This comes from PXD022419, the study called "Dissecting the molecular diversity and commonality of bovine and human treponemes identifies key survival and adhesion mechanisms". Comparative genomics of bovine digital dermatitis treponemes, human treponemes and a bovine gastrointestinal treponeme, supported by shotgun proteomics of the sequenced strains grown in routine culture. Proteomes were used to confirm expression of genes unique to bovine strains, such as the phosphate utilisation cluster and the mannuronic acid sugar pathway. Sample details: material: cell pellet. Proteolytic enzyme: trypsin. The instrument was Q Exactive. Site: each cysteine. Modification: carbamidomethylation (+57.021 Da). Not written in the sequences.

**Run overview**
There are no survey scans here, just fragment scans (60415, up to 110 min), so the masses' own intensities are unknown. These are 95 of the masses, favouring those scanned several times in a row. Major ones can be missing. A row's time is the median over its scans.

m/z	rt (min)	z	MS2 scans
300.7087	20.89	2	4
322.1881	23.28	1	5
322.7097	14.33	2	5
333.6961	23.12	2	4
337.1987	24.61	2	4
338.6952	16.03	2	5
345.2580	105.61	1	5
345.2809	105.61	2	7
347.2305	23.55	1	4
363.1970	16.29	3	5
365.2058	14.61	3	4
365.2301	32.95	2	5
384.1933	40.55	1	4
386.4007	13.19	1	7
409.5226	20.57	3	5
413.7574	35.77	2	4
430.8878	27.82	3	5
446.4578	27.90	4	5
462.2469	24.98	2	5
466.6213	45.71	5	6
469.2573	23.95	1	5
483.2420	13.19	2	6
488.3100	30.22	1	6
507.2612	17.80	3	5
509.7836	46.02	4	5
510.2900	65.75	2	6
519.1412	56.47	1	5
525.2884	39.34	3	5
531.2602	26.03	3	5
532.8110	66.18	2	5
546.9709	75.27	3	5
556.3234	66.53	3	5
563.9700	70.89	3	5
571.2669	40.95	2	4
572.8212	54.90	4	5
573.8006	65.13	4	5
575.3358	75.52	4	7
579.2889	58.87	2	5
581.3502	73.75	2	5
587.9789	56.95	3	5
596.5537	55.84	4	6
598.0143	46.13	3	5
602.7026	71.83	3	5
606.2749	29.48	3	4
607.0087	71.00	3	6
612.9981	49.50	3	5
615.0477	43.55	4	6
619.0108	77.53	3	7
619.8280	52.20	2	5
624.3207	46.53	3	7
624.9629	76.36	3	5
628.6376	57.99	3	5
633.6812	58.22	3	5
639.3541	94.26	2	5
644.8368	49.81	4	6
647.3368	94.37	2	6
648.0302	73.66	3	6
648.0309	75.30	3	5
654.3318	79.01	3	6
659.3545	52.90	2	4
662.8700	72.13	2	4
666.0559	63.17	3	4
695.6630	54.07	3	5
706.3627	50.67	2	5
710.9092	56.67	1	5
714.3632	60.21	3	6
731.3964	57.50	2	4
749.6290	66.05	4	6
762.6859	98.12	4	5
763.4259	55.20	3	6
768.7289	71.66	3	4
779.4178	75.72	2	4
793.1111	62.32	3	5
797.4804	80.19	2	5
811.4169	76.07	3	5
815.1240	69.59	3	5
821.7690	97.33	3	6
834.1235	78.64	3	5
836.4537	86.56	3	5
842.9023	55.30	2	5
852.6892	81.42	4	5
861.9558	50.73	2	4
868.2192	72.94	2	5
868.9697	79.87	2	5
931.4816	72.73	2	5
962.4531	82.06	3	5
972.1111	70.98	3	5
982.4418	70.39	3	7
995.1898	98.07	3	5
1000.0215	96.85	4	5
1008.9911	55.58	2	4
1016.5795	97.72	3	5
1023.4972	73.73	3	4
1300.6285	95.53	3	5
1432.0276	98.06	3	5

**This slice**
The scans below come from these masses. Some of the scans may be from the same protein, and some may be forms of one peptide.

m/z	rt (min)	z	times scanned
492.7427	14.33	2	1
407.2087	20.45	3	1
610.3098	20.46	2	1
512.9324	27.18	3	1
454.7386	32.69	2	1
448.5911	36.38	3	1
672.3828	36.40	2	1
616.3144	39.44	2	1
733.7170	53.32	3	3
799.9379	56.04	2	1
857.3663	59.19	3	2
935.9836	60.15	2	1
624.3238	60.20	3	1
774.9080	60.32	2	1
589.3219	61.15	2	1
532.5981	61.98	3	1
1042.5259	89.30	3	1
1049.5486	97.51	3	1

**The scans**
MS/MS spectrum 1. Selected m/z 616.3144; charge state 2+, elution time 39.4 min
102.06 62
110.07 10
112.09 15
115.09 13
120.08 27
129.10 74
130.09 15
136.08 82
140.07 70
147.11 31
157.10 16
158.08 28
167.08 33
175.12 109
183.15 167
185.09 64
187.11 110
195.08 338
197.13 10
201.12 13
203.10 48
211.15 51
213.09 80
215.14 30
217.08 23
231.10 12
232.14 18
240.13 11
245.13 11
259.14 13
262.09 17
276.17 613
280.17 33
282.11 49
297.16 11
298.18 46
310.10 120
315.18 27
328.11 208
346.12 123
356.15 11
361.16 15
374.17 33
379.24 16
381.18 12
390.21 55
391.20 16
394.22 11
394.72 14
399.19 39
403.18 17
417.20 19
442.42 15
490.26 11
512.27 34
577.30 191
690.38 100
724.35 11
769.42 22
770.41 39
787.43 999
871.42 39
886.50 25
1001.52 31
Peak identities:
175.12,y(1)
276.17,y(2)
490.26,y(4)
577.30,y(5)
690.38,y(6)
787.43,y(7)
394.22,y(7) 2+
886.50,y(8)
1001.52,y(9)
231.10,b(2)
346.12,b(3)
259.14,y(2)-NH3
374.17,y(3)-NH3
769.42,y(7)-H2O
770.41,y(7)-NH3
213.09,b(2)-H2O
328.11,b(3)-H2O
724.35,b(7)-H2O
102.06,a(1)
203.10,a(2)
183.15,internal PI-CO
187.11,internal SV
197.13,internal VP
201.12,internal IS
211.15,internal PI
217.08,internal TD
280.17,internal PIS-H2O
298.18,internal PIS
403.18,internal SVDT
512.27,internal PISVD
112.09,immonium R-NH3
Rank 1: ETDVPISVDTR [almost certain, 99%]
Source protein: dihydropteroate synthase (folP-B, A0A0B7GYE8, Treponema phagedenis)

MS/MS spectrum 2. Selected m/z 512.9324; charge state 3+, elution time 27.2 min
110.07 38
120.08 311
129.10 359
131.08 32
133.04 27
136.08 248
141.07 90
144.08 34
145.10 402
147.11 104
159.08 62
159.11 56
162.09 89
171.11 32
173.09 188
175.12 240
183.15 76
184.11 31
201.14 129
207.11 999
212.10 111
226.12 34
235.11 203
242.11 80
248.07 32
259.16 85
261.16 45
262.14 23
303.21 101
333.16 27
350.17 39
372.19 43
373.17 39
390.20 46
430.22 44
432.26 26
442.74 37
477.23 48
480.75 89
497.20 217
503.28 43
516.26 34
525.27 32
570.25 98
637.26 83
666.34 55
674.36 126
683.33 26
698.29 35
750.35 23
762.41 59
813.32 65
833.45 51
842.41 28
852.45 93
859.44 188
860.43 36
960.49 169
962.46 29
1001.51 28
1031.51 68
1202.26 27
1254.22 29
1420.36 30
Peak identities:
175.12,y(1)
303.21,y(2)
432.26,y(3)
674.36,y(5)
859.44,y(7)
430.22,y(7) 2+
960.49,y(8)
480.75,y(8) 2+
1031.51,y(9)
516.26,y(9) 2+
235.11,b(2)
842.41,y(7)-NH3
207.11,a(2)
131.08,internal GT-CO
141.07,internal GT-H2O
159.08,internal GT
171.11,internal IG
120.08,immonium F
Rank 1: SFIGTATGQNQEKR [almost certain, 99%]
Source protein: dihydropteroate synthase (folP-B, A0A0B7GYE8, Treponema phagedenis)
Likely co-fragmented peptide: TASVYIQDK/2 at m/z 512.77, with y(1) 147.11, b(2) 173.09, y(2) 262.14, y(3) 390.20, y(4) 503.28, y(5) 666.34, y(7) 852.45

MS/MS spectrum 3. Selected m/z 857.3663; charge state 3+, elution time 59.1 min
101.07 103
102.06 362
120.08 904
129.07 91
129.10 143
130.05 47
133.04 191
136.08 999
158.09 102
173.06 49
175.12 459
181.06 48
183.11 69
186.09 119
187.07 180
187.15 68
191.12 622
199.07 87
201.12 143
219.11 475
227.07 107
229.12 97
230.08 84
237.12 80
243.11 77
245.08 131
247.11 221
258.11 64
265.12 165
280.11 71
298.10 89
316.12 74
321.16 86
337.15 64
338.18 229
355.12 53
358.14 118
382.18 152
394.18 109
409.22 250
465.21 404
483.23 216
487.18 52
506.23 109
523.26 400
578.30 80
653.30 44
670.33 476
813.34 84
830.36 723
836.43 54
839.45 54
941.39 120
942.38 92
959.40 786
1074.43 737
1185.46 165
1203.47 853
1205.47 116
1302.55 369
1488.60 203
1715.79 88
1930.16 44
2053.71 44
Peak identities:
175.12,y(1)
338.18,y(2)
409.22,y(3)
523.26,y(4)
670.33,y(5)
830.36,y(6)
959.40,y(7)
1074.43,y(8)
1203.47,y(9)
1302.55,y(10)
1488.60,y(12)
219.11,b(2)
382.18,b(3)
483.23,b(4)
158.09,y(1)-NH3
321.16,y(2)-NH3
506.23,y(4)-NH3
653.30,y(5)-NH3
813.34,y(6)-NH3
941.39,y(7)-H2O
942.38,y(7)-NH3
1185.46,y(9)-H2O
465.21,b(4)-H2O
578.30,b(5)-H2O
191.12,a(2)
173.06,internal DG
186.09,internal GQ
187.07,internal EG
201.12,internal ID-CO
227.07,internal ED-H2O
229.12,internal ID
230.08,internal DGG
237.12,internal YT-CO
243.11,internal GGQ
245.08,internal ED
247.11,internal YT-H2O
258.11,internal QE
265.12,internal YT
298.10,internal EGE-H2O
316.12,internal EGE
358.14,internal DGGQ
101.07,immonium Q
102.06,immonium E
120.08,immonium F
133.04,immonium C(cam)
136.08,immonium Y
Rank 1: AFYTIDGGQEGEVEDECFNAYR [almost certain, 99%]
Source protein: Peptidase T (pepT, A0A0B7GVF1, Treponema phagedenis)

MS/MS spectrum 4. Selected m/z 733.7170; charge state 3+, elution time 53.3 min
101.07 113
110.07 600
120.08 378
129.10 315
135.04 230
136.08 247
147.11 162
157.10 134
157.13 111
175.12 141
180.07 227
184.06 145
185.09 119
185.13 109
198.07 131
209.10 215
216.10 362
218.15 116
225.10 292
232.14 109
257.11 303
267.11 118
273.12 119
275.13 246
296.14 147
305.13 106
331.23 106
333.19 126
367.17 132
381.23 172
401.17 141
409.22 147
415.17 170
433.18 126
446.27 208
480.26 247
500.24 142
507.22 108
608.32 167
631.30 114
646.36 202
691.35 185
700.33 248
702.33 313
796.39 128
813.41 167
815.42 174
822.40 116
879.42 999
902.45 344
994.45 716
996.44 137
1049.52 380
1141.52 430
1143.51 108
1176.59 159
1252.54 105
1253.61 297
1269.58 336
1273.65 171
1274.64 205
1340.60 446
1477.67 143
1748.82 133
Peak identities:
147.11,y(1)
218.15,y(2)
331.23,y(3)
646.36,y(5)
1176.59,y(10)
1273.65,y(11)
700.33,b(7)
813.41,b(8)
129.10,y(1)-H2O
796.39,b(8)-NH3
101.07,immonium Q
1274.64,y(11) iso1
Rank 1: AEKADQGIIPSSEVQWELAK [highly likely, 90%]
Source protein: Peptidase T (pepT, A0A0B7GVF1, Treponema phagedenis)

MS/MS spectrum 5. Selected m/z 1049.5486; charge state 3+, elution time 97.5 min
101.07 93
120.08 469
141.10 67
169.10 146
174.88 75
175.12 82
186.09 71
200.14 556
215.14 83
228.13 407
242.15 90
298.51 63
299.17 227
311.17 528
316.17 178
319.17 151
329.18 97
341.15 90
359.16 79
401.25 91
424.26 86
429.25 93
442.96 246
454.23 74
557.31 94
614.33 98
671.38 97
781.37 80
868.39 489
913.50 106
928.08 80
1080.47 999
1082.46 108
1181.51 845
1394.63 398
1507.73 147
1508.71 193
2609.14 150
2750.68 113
Peak identities:
175.12,y(1)
319.17,y(3)
781.37,y(6)
868.39,y(7)
1080.47,y(9)
1181.51,y(10)
1394.63,y(12)
1507.73,y(13)
228.13,b(2)
329.18,b(3)
671.38,b(6)
913.50,b(8)
311.17,b(3)-H2O
424.26,b(4)-H2O
200.14,a(2)
141.10,internal PA-CO
169.10,internal PA
186.09,internal QG
215.14,internal IT
242.15,internal IQ
299.17,internal IQG
316.17,internal PAF
429.25,internal LPAF
557.31,internal PAFIQ
614.33,internal PAFIQG
101.07,immonium Q
120.08,immonium F
Rank 1: NITIQTELPAFIQGIINVTPDSFWEGSR [highly likely, 90%]
Source protein: dihydropteroate synthase (folP-B, A0A0B7GYE8, Treponema phagedenis)

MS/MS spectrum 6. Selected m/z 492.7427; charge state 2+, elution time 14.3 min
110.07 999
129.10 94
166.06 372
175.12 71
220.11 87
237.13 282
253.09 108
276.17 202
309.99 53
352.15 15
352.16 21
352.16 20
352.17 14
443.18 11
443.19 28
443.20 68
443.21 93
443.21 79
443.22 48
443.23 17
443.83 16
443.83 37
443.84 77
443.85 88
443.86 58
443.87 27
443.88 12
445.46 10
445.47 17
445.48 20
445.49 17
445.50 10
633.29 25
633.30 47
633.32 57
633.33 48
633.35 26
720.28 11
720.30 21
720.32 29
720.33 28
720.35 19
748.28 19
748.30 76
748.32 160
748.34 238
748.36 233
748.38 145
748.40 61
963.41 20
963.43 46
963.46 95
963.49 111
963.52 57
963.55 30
Peak identities:
175.12,y(1)
276.17,y(2)
633.32,y(5)
748.34,y(6)
443.21,y(7) 2+
237.13,b(2)
352.16,b(3)
253.09,internal HD
110.07,immonium H
Rank 1: VHDVEETR [almost certain, 99%]
Source protein: dihydropteroate synthase (folP-B, A0A0B7GYE8, Treponema phagedenis)

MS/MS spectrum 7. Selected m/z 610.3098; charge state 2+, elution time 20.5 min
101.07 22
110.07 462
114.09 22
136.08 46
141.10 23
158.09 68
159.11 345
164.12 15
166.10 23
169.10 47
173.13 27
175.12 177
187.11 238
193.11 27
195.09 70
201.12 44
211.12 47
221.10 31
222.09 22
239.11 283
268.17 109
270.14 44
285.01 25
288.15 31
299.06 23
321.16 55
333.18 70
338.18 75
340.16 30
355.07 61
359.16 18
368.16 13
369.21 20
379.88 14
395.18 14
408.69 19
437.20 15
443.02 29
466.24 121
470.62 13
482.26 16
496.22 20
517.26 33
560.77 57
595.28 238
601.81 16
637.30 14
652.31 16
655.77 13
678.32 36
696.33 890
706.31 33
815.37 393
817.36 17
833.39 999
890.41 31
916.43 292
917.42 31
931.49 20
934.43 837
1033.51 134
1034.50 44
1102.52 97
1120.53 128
Peak identities:
175.12,y(1)
338.18,y(2)
466.24,y(3)
595.28,y(4)
696.33,y(5)
833.39,y(6)
934.43,y(7)
1033.51,y(8)
517.26,y(8) 2+
1120.53,y(9)
560.77,y(9) 2+
187.11,b(2)
158.09,y(1)-NH3
321.16,y(2)-NH3
678.32,y(5)-H2O
916.43,y(7)-H2O
917.42,y(7)-NH3
1102.52,y(9)-H2O
169.10,b(2)-H2O
268.17,b(3)-H2O
369.21,b(4)-H2O
159.11,a(2)
173.13,internal VT-CO
201.12,internal VT
211.12,internal TH-CO
221.10,internal TH-H2O
239.11,internal TH
270.14,internal SVT-H2O
288.15,internal SVT
340.16,internal THT
359.16,internal TEQ
368.16,internal HTE
496.22,internal HTEQ
101.07,immonium Q
110.07,immonium H
136.08,immonium Y
Rank 1: VSVTHTEQYR [almost certain, 99%]
Source protein: Peptidase T (pepT, A0A0B7GVF1, Treponema phagedenis)

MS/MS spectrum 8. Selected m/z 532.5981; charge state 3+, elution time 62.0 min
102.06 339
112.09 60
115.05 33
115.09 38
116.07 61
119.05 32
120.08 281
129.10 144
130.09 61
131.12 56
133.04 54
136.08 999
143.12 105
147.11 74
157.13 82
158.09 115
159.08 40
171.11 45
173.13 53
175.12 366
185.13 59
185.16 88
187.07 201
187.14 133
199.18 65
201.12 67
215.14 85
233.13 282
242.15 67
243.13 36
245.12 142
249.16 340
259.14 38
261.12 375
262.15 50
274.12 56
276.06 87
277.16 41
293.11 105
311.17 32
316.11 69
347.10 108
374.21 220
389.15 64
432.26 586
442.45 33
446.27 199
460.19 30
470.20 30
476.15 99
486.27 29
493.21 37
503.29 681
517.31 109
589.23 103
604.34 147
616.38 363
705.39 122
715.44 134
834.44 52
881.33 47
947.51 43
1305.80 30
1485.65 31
Peak identities:
175.12,y(1)
262.15,y(2)
432.26,y(4)
503.29,y(5)
616.38,y(6)
715.44,y(7)
274.12,b(2)
389.15,b(3)
460.19,b(4)
589.23,b(5)
881.33,b(7)
158.09,y(1)-NH3
245.12,y(2)-NH3
486.27,y(5)-NH3
143.12,internal GL-CO
157.13,internal LA-CO
159.08,internal DA-CO
171.11,internal GL
173.13,internal LS-CO
185.13,internal LA
187.07,internal DA
201.12,internal LS
242.15,internal LAG
276.06,internal CD
293.11,internal EY
316.11,internal DAE
347.10,internal CDA
476.15,internal CDAE
102.06,immonium E
112.09,immonium R-NH3
133.04,immonium C(cam)
136.08,immonium Y
Rank 1: LCDAEYEVLAGLSR [almost certain, 99%]
Source protein: dihydropteroate synthase (folP-B, A0A0B7GYE8, Treponema phagedenis)
Likely co-fragmented peptide: YIPYIIETSAGLTR/3 at m/z 532.96, with b(2) 277.16, b(3) 374.21, y(4) 446.27, y(5) 517.31, y(6) 604.34, y(8) 834.44

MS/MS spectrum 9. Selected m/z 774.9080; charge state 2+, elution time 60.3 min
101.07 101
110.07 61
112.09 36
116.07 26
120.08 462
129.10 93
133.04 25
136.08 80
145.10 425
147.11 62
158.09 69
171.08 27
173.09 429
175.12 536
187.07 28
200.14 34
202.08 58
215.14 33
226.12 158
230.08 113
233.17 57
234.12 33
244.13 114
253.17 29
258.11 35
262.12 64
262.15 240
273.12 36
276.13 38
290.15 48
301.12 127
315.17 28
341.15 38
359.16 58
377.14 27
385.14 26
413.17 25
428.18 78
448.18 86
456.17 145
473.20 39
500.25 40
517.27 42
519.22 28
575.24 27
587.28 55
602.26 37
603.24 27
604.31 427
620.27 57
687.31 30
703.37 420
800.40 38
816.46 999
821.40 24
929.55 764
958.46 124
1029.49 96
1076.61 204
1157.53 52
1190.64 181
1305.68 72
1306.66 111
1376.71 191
Peak identities:
175.12,y(1)
290.15,y(2)
517.27,y(4)
604.31,y(5)
703.37,y(6)
816.46,y(7)
929.55,y(8)
1076.61,y(9)
1190.64,y(10)
1305.68,y(11)
1376.71,y(12)
173.09,b(2)
244.13,b(3)
359.16,b(4)
473.20,b(5)
620.27,b(6)
158.09,y(1)-NH3
273.12,y(2)-NH3
500.25,y(4)-NH3
587.28,y(5)-NH3
226.12,b(3)-H2O
341.15,b(4)-H2O
456.17,b(5)-NH3
602.26,b(6)-H2O
603.24,b(6)-NH3
145.10,a(2)
187.07,internal AD
202.08,internal SN
230.08,internal DN
234.12,internal NF-CO
258.11,internal AAD
262.12,internal NF
301.12,internal ADN
315.17,internal SNL
377.14,internal DNF
448.18,internal ADNF
112.09,immonium R-NH3
120.08,immonium F
Rank 1: TAADNFILVSNLDR [almost certain, 99%]
Source protein: dihydropteroate synthase (folP-B, A0A0B7GYE8, Treponema phagedenis)

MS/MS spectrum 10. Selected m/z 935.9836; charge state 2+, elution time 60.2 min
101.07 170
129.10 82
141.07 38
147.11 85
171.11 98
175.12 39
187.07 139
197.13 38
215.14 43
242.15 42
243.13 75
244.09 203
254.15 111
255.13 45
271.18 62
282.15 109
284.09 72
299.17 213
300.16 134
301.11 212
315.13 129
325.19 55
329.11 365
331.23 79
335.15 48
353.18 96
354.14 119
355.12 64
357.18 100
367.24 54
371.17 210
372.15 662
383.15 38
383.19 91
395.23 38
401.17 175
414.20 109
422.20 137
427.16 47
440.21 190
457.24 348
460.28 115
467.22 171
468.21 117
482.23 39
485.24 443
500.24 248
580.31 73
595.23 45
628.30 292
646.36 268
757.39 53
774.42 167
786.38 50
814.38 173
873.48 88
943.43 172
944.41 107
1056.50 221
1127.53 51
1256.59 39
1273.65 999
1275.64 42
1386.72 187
Relative to scan 4, the neutral mass is about 328.18 Da lighter. Shared peaks include scan 4's y(1), y(3), y(5) and y(11). Moved by the same mass: that scan's b(7) to 372.15 (b(4) here), b(8) to 485.24 (b(5) here).
Peak identities:
147.11,y(1)
331.23,y(3)
460.28,y(4)
646.36,y(5)
774.42,y(6)
873.48,y(7)
1273.65,y(11)
187.07,b(2)
315.13,b(3)
372.15,b(4)
485.24,b(5)
129.10,y(1)-H2O
757.39,y(6)-NH3
354.14,b(4)-H2O
355.12,b(4)-NH3
467.22,b(5)-H2O
468.21,b(5)-NH3
580.31,b(6)-H2O
457.24,a(5)
171.11,internal GI
215.14,internal EL-CO
243.13,internal EL
244.09,internal DQ
299.17,internal QGI
301.11,internal DQG
357.18,internal EVQ
401.17,internal PSSE
414.20,internal DQGI
500.24,internal PSSEV
628.30,internal PSSEVQ
101.07,immonium Q
Rank 1: ADQGIIPSSEVQWELAK [almost certain, 99%]
Source protein: Peptidase T (pepT, A0A0B7GVF1, Treponema phagedenis)

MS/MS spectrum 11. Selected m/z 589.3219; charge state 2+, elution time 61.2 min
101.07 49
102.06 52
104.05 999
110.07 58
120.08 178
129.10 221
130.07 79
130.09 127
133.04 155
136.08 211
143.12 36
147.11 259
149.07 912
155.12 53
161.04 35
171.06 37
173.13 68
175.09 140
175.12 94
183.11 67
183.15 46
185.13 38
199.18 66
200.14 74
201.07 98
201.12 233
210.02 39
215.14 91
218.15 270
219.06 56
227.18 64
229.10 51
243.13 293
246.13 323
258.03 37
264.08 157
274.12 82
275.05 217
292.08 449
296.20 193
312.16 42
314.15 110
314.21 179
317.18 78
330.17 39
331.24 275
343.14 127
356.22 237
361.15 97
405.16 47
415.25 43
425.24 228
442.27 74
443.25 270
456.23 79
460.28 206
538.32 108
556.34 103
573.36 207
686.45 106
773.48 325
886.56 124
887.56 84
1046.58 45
Peak identities:
147.11,y(1)
218.15,y(2)
331.24,y(3)
460.28,y(4)
573.36,y(5)
686.45,y(6)
773.48,y(7)
886.56,y(8)
292.08,b(2)
405.16,b(3)
129.10,y(1)-H2O
130.09,y(1)-NH3
200.14,y(2)-H2O
201.12,y(2)-NH3
314.21,y(3)-NH3
442.27,y(4)-H2O
443.25,y(4)-NH3
556.34,y(5)-NH3
264.08,a(2)
185.13,internal LA
199.18,internal II-CO
215.14,internal IE-CO
227.18,internal II
243.13,internal IE
246.13,internal CL-CO
274.12,internal CL
343.14,internal CLS-H2O
356.22,internal IIE
361.15,internal CLS
102.06,immonium E
104.05,immonium M
133.04,immonium C(cam)
Rank 1: MCLSIIELAK [almost certain, 99%]
Source protein: Peptidase T (pepT, A0A0B7GVF1, Treponema phagedenis)

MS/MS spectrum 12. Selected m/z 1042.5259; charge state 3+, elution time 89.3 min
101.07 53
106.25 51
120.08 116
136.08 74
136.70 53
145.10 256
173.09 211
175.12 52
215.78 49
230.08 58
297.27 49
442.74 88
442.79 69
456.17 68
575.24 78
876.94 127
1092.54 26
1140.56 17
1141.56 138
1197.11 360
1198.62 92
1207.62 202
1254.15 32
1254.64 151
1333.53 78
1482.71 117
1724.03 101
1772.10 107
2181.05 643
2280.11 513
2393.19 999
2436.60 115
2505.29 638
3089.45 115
Against scan 9, the neutral mass is about 1576.75 Da heavier. Recurring here: that scan's b(2) and y(1). Shifted by that mass: that scan's y(5) to 2181.05 (y(19) here), y(6) to 2280.11 (y(20) here), y(7) to 2393.19 (y(21) here).
Peak identities:
175.12,y(1)
1207.62,y(11)
1482.71,y(13)
2181.05,y(19)
2280.11,y(20)
1140.56,y(20) 2+
2393.19,y(21)
1197.11,y(21) 2+
173.09,b(2)
1141.56,b(20) 2+
456.17,b(5)-NH3
145.10,a(2)
230.08,internal DN
120.08,immonium F
136.08,immonium Y
Rank 1: TAADNFILVSNLDRLCDAEYEVLAGLSR [highly likely, 90%]
Source protein: dihydropteroate synthase (folP-B, A0A0B7GYE8, Treponema phagedenis)

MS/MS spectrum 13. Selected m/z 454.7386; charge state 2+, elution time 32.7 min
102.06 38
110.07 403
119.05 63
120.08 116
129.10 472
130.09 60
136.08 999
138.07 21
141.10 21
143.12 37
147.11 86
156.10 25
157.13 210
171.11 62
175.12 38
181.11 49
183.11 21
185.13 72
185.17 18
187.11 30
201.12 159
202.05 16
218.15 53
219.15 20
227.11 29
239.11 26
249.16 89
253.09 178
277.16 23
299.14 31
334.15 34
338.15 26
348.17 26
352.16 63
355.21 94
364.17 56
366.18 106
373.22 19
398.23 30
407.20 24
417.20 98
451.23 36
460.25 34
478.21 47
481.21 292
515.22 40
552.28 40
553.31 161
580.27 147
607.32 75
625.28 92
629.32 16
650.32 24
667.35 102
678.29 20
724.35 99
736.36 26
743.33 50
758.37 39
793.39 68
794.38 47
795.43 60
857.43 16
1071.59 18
Peak identities:
147.11,y(1)
364.17,y(3)
478.21,y(4)
625.28,y(5)
724.35,y(6)
185.13,b(2)
129.10,y(1)-H2O
130.09,y(1)-NH3
187.11,y(2)-NH3
157.13,a(2)
120.08,immonium F
Rank 1: AIVFNCGK [almost certain, 99%]
Source protein: dihydropteroate synthase (folP-B, A0A0B7GYE8, Treponema phagedenis)
Likely co-fragmented peptide: DIHDVYYIKNPTHAK/4 at m/z 454.24, with y(2) 218.15, y(3) 355.21, b(3) 366.18, b(4) 481.21, y(5) 553.31, b(5) 580.27, y(6) 667.35, b(6) 743.33, y(9) 1071.59

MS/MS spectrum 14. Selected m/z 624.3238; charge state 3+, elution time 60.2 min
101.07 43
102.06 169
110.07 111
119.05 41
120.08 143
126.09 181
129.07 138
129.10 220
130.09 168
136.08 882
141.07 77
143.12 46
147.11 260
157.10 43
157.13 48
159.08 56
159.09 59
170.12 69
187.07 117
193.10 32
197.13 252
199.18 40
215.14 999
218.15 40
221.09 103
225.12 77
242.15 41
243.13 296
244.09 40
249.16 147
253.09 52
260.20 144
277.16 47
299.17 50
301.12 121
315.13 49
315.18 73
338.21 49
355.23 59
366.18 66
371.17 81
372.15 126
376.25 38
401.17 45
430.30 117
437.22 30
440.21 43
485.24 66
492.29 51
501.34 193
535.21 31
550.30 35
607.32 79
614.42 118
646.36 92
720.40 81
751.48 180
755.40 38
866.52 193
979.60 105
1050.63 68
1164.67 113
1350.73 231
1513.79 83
Same neutral mass as scan 10, at another charge and at about the same time. The peaks in common include that scan's b(2), b(3), b(4), b(5), y(1) and y(5).
Peak identities:
147.11,y(1)
218.15,y(2)
646.36,y(5)
187.07,b(2)
315.13,b(3)
372.15,b(4)
485.24,b(5)
129.10,y(1)-H2O
130.09,y(1)-NH3
159.08,a(2)
101.07,immonium Q
102.06,immonium E
159.09,immonium W
Rank 1: ADQGIIPSSEVQWELAK [highly likely, 90%]
Source protein: Peptidase T (pepT, A0A0B7GVF1, Treponema phagedenis)

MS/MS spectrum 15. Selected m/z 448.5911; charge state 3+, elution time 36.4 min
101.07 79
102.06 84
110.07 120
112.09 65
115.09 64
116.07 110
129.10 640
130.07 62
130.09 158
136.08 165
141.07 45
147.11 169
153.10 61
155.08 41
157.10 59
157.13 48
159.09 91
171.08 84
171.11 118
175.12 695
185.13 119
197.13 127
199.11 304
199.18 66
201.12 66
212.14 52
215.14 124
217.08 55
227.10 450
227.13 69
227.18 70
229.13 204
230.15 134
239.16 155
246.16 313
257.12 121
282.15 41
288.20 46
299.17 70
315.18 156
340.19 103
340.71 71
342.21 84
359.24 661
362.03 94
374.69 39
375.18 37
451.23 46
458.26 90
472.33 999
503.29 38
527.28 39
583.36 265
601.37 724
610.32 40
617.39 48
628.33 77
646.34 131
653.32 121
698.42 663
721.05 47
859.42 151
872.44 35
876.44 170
Peak identities:
175.12,y(1)
246.16,y(2)
359.24,y(3)
472.33,y(4)
601.37,y(5)
698.42,y(6)
230.15,b(2)
458.26,b(4)
646.34,b(6)
872.44,b(8)
229.13,y(2)-NH3
342.21,y(3)-NH3
583.36,y(5)-H2O
340.71,y(6)-H2O 2+
212.14,b(2)-H2O
628.33,b(6)-H2O
157.13,internal LA-CO
185.13,internal LA
199.11,internal PE-CO
199.18,internal IL-CO
217.08,internal DT
227.10,internal PE
227.18,internal IL
340.19,internal PEI
102.06,immonium E
112.09,immonium R-NH3
Rank 1: TKLDTSPEILAR [almost certain, 98%]
Source protein: Peptidase T (pepT, A0A0B7GVF1, Treponema phagedenis)

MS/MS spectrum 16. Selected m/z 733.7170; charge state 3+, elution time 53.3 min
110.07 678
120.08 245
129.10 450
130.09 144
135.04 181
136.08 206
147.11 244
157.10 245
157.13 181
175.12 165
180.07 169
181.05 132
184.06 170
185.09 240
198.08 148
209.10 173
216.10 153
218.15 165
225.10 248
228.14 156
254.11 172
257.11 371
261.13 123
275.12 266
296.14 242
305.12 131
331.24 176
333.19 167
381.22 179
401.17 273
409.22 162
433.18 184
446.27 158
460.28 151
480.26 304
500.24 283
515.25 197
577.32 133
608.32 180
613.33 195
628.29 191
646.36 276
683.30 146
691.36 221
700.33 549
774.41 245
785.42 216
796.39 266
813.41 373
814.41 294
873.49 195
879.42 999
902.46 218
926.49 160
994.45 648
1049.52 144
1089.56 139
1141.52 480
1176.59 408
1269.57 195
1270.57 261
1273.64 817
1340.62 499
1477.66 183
Same precursor as scan 4 and at about the same time. Shared peaks include scan 4's b(7), b(8), y(1), y(2), y(3), y(5), y(10) and y(11).
Peak identities:
147.11,y(1)
218.15,y(2)
331.24,y(3)
460.28,y(4)
646.36,y(5)
774.41,y(6)
873.49,y(7)
1089.56,y(9)
1176.59,y(10)
1273.64,y(11)
515.25,b(5)
700.33,b(7)
813.41,b(8)
926.49,b(9)
129.10,y(1)-H2O
130.09,y(1)-NH3
683.30,b(7)-NH3
796.39,b(8)-NH3
785.42,a(8)
401.17,internal PSSE
628.29,internal PSSEVQ
Rank 1: AEKADQGIIPSSEVQWELAK [almost certain, 99%]
Source protein: Peptidase T (pepT, A0A0B7GVF1, Treponema phagedenis)

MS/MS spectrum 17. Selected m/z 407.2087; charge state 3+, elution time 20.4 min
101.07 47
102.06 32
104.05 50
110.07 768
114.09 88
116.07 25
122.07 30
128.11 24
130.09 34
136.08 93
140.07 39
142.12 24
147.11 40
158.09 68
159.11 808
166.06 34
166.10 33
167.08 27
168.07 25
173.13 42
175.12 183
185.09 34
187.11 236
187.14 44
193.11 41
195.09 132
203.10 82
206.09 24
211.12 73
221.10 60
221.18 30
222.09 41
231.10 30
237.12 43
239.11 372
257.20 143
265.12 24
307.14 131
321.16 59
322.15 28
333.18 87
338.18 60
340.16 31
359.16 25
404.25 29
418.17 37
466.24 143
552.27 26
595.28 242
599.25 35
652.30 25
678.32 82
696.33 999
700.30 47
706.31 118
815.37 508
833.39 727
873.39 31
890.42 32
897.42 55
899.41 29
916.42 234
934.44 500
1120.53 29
The same neutral mass as scan 7, in a different charge state and at about the same time. The peaks in common include that scan's y(1), y(2), y(3), y(4), y(5), y(6), y(7) and y(9).
Peak identities:
175.12,y(1)
338.18,y(2)
466.24,y(3)
595.28,y(4)
696.33,y(5)
833.39,y(6)
934.44,y(7)
1120.53,y(9)
187.11,b(2)
158.09,y(1)-NH3
321.16,y(2)-NH3
678.32,y(5)-H2O
815.37,y(6)-H2O
916.42,y(7)-H2O
159.11,a(2)
203.10,internal TE-CO
211.12,internal TH-CO
221.10,internal TH-H2O
231.10,internal TE
239.11,internal TH
322.15,internal THT-H2O
340.16,internal THT
359.16,internal TEQ
101.07,immonium Q
102.06,immonium E
110.07,immonium H
136.08,immonium Y
Rank 1: VSVTHTEQYR [almost certain, 99%]
Source protein: Peptidase T (pepT, A0A0B7GVF1, Treponema phagedenis)

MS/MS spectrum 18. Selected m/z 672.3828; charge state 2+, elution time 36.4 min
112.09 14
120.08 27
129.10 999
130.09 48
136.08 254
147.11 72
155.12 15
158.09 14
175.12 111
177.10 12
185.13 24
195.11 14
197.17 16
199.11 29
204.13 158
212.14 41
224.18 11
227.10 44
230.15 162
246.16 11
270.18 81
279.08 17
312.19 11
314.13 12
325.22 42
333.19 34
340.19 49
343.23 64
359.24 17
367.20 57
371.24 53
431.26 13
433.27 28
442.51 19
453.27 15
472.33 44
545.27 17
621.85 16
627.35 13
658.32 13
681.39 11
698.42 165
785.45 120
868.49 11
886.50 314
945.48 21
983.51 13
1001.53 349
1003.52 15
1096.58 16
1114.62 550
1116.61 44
Same neutral mass as scan 15, in a different charge state and at about the same time. The peaks in common include scan 15's b(2), y(1), y(2), y(3), y(4) and y(6).
Peak identities:
175.12,y(1)
246.16,y(2)
359.24,y(3)
472.33,y(4)
698.42,y(6)
785.45,y(7)
886.50,y(8)
1001.53,y(9)
1114.62,y(10)
621.85,y(11) 2+
230.15,b(2)
343.23,b(3)
158.09,y(1)-NH3
868.49,y(8)-H2O
212.14,b(2)-H2O
325.22,b(3)-H2O
185.13,internal LA
199.11,internal PE-CO
227.10,internal PE
314.13,internal SPE
340.19,internal PEI
112.09,immonium R-NH3
Rank 1: TKLDTSPEILAR [almost certain, 99%]
Source protein: Peptidase T (pepT, A0A0B7GVF1, Treponema phagedenis)

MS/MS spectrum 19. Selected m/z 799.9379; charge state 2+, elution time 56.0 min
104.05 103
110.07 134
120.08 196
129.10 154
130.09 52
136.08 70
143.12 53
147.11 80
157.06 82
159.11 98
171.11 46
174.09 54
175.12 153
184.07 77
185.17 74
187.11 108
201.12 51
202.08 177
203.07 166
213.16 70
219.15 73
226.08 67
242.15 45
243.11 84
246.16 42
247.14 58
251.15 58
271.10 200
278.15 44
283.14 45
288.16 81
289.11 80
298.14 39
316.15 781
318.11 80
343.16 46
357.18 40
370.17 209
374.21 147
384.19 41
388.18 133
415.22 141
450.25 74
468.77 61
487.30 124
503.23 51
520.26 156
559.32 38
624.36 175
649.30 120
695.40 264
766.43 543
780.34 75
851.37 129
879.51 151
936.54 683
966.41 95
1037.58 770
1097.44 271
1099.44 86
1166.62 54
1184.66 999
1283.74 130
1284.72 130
Peak identities:
175.12,y(1)
246.16,y(2)
374.21,y(4)
487.30,y(5)
624.36,y(6)
695.40,y(7)
766.43,y(8)
879.51,y(9)
936.54,y(10)
468.77,y(10) 2+
1037.58,y(11)
1184.66,y(12)
1283.74,y(13)
203.07,b(2)
316.15,b(3)
415.22,b(4)
298.14,b(3)-H2O
288.16,a(3)
143.12,internal GI-CO
171.11,internal GI
185.17,internal IV-CO
213.16,internal IV
219.15,internal VF-CO
242.15,internal GIA
247.14,internal VF
251.15,internal HL
110.07,immonium H
120.08,immonium F
Rank 1: SDIVFTGIAAHLGAAR [almost certain, 99%]
Source protein: Peptidase T (pepT, A0A0B7GVF1, Treponema phagedenis)
Likely co-fragmented peptide: VSNSIMDAMENQMK/2 at m/z 799.36, with y(1) 147.11, b(2) 187.11, y(2) 278.15, b(4) 388.18, y(4) 520.26, y(5) 649.30, y(6) 780.34, y(7) 851.37, y(8) 966.41, y(9) 1097.44

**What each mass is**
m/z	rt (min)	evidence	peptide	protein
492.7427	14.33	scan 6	VHDVEETR	folP-B
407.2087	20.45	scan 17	VSVTHTEQYR	pepT
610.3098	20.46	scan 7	VSVTHTEQYR	pepT
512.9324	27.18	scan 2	SFIGTATGQNQEKR	folP-B
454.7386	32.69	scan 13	AIVFNCGK	folP-B
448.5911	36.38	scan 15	TKLDTSPEILAR	pepT
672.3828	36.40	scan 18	TKLDTSPEILAR	pepT
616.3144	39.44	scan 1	ETDVPISVDTR	folP-B
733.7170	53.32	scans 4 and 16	AEKADQGIIPSSEVQWELAK	pepT
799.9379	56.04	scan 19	SDIVFTGIAAHLGAAR	pepT
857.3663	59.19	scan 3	AFYTIDGGQEGEVEDECFNAYR	pepT
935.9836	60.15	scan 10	ADQGIIPSSEVQWELAK	pepT
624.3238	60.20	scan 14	ADQGIIPSSEVQWELAK	pepT
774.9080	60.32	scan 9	TAADNFILVSNLDR	folP-B
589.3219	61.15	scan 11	MCLSIIELAK	pepT
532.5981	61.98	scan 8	LCDAEYEVLAGLSR	folP-B
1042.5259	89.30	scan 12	TAADNFILVSNLDRLCDAEYEVLAGLSR	folP-B
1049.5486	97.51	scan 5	NITIQTELPAFIQGIINVTPDSFWEGSR	folP-B

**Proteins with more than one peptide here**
- Scans 1, 2, 5, 6, 8, 9, 12 and 13: 8 peptides of dihydropteroate synthase (folP-B, A0A0B7GYE8, Treponema phagedenis). These scans cover residues 2-37, 92-102, 198-225, 227-240 and 261-268 of its 283 residues.
- Scans 3, 4, 7, 10, 11, 14, 15, 16, 17, 18 and 19: 7 peptides of Peptidase T (pepT, A0A0B7GVF1, Treponema phagedenis). These scans cover residues 26-45, 200-237, 317-326, 330-341 and 399-408 of its 413 residues.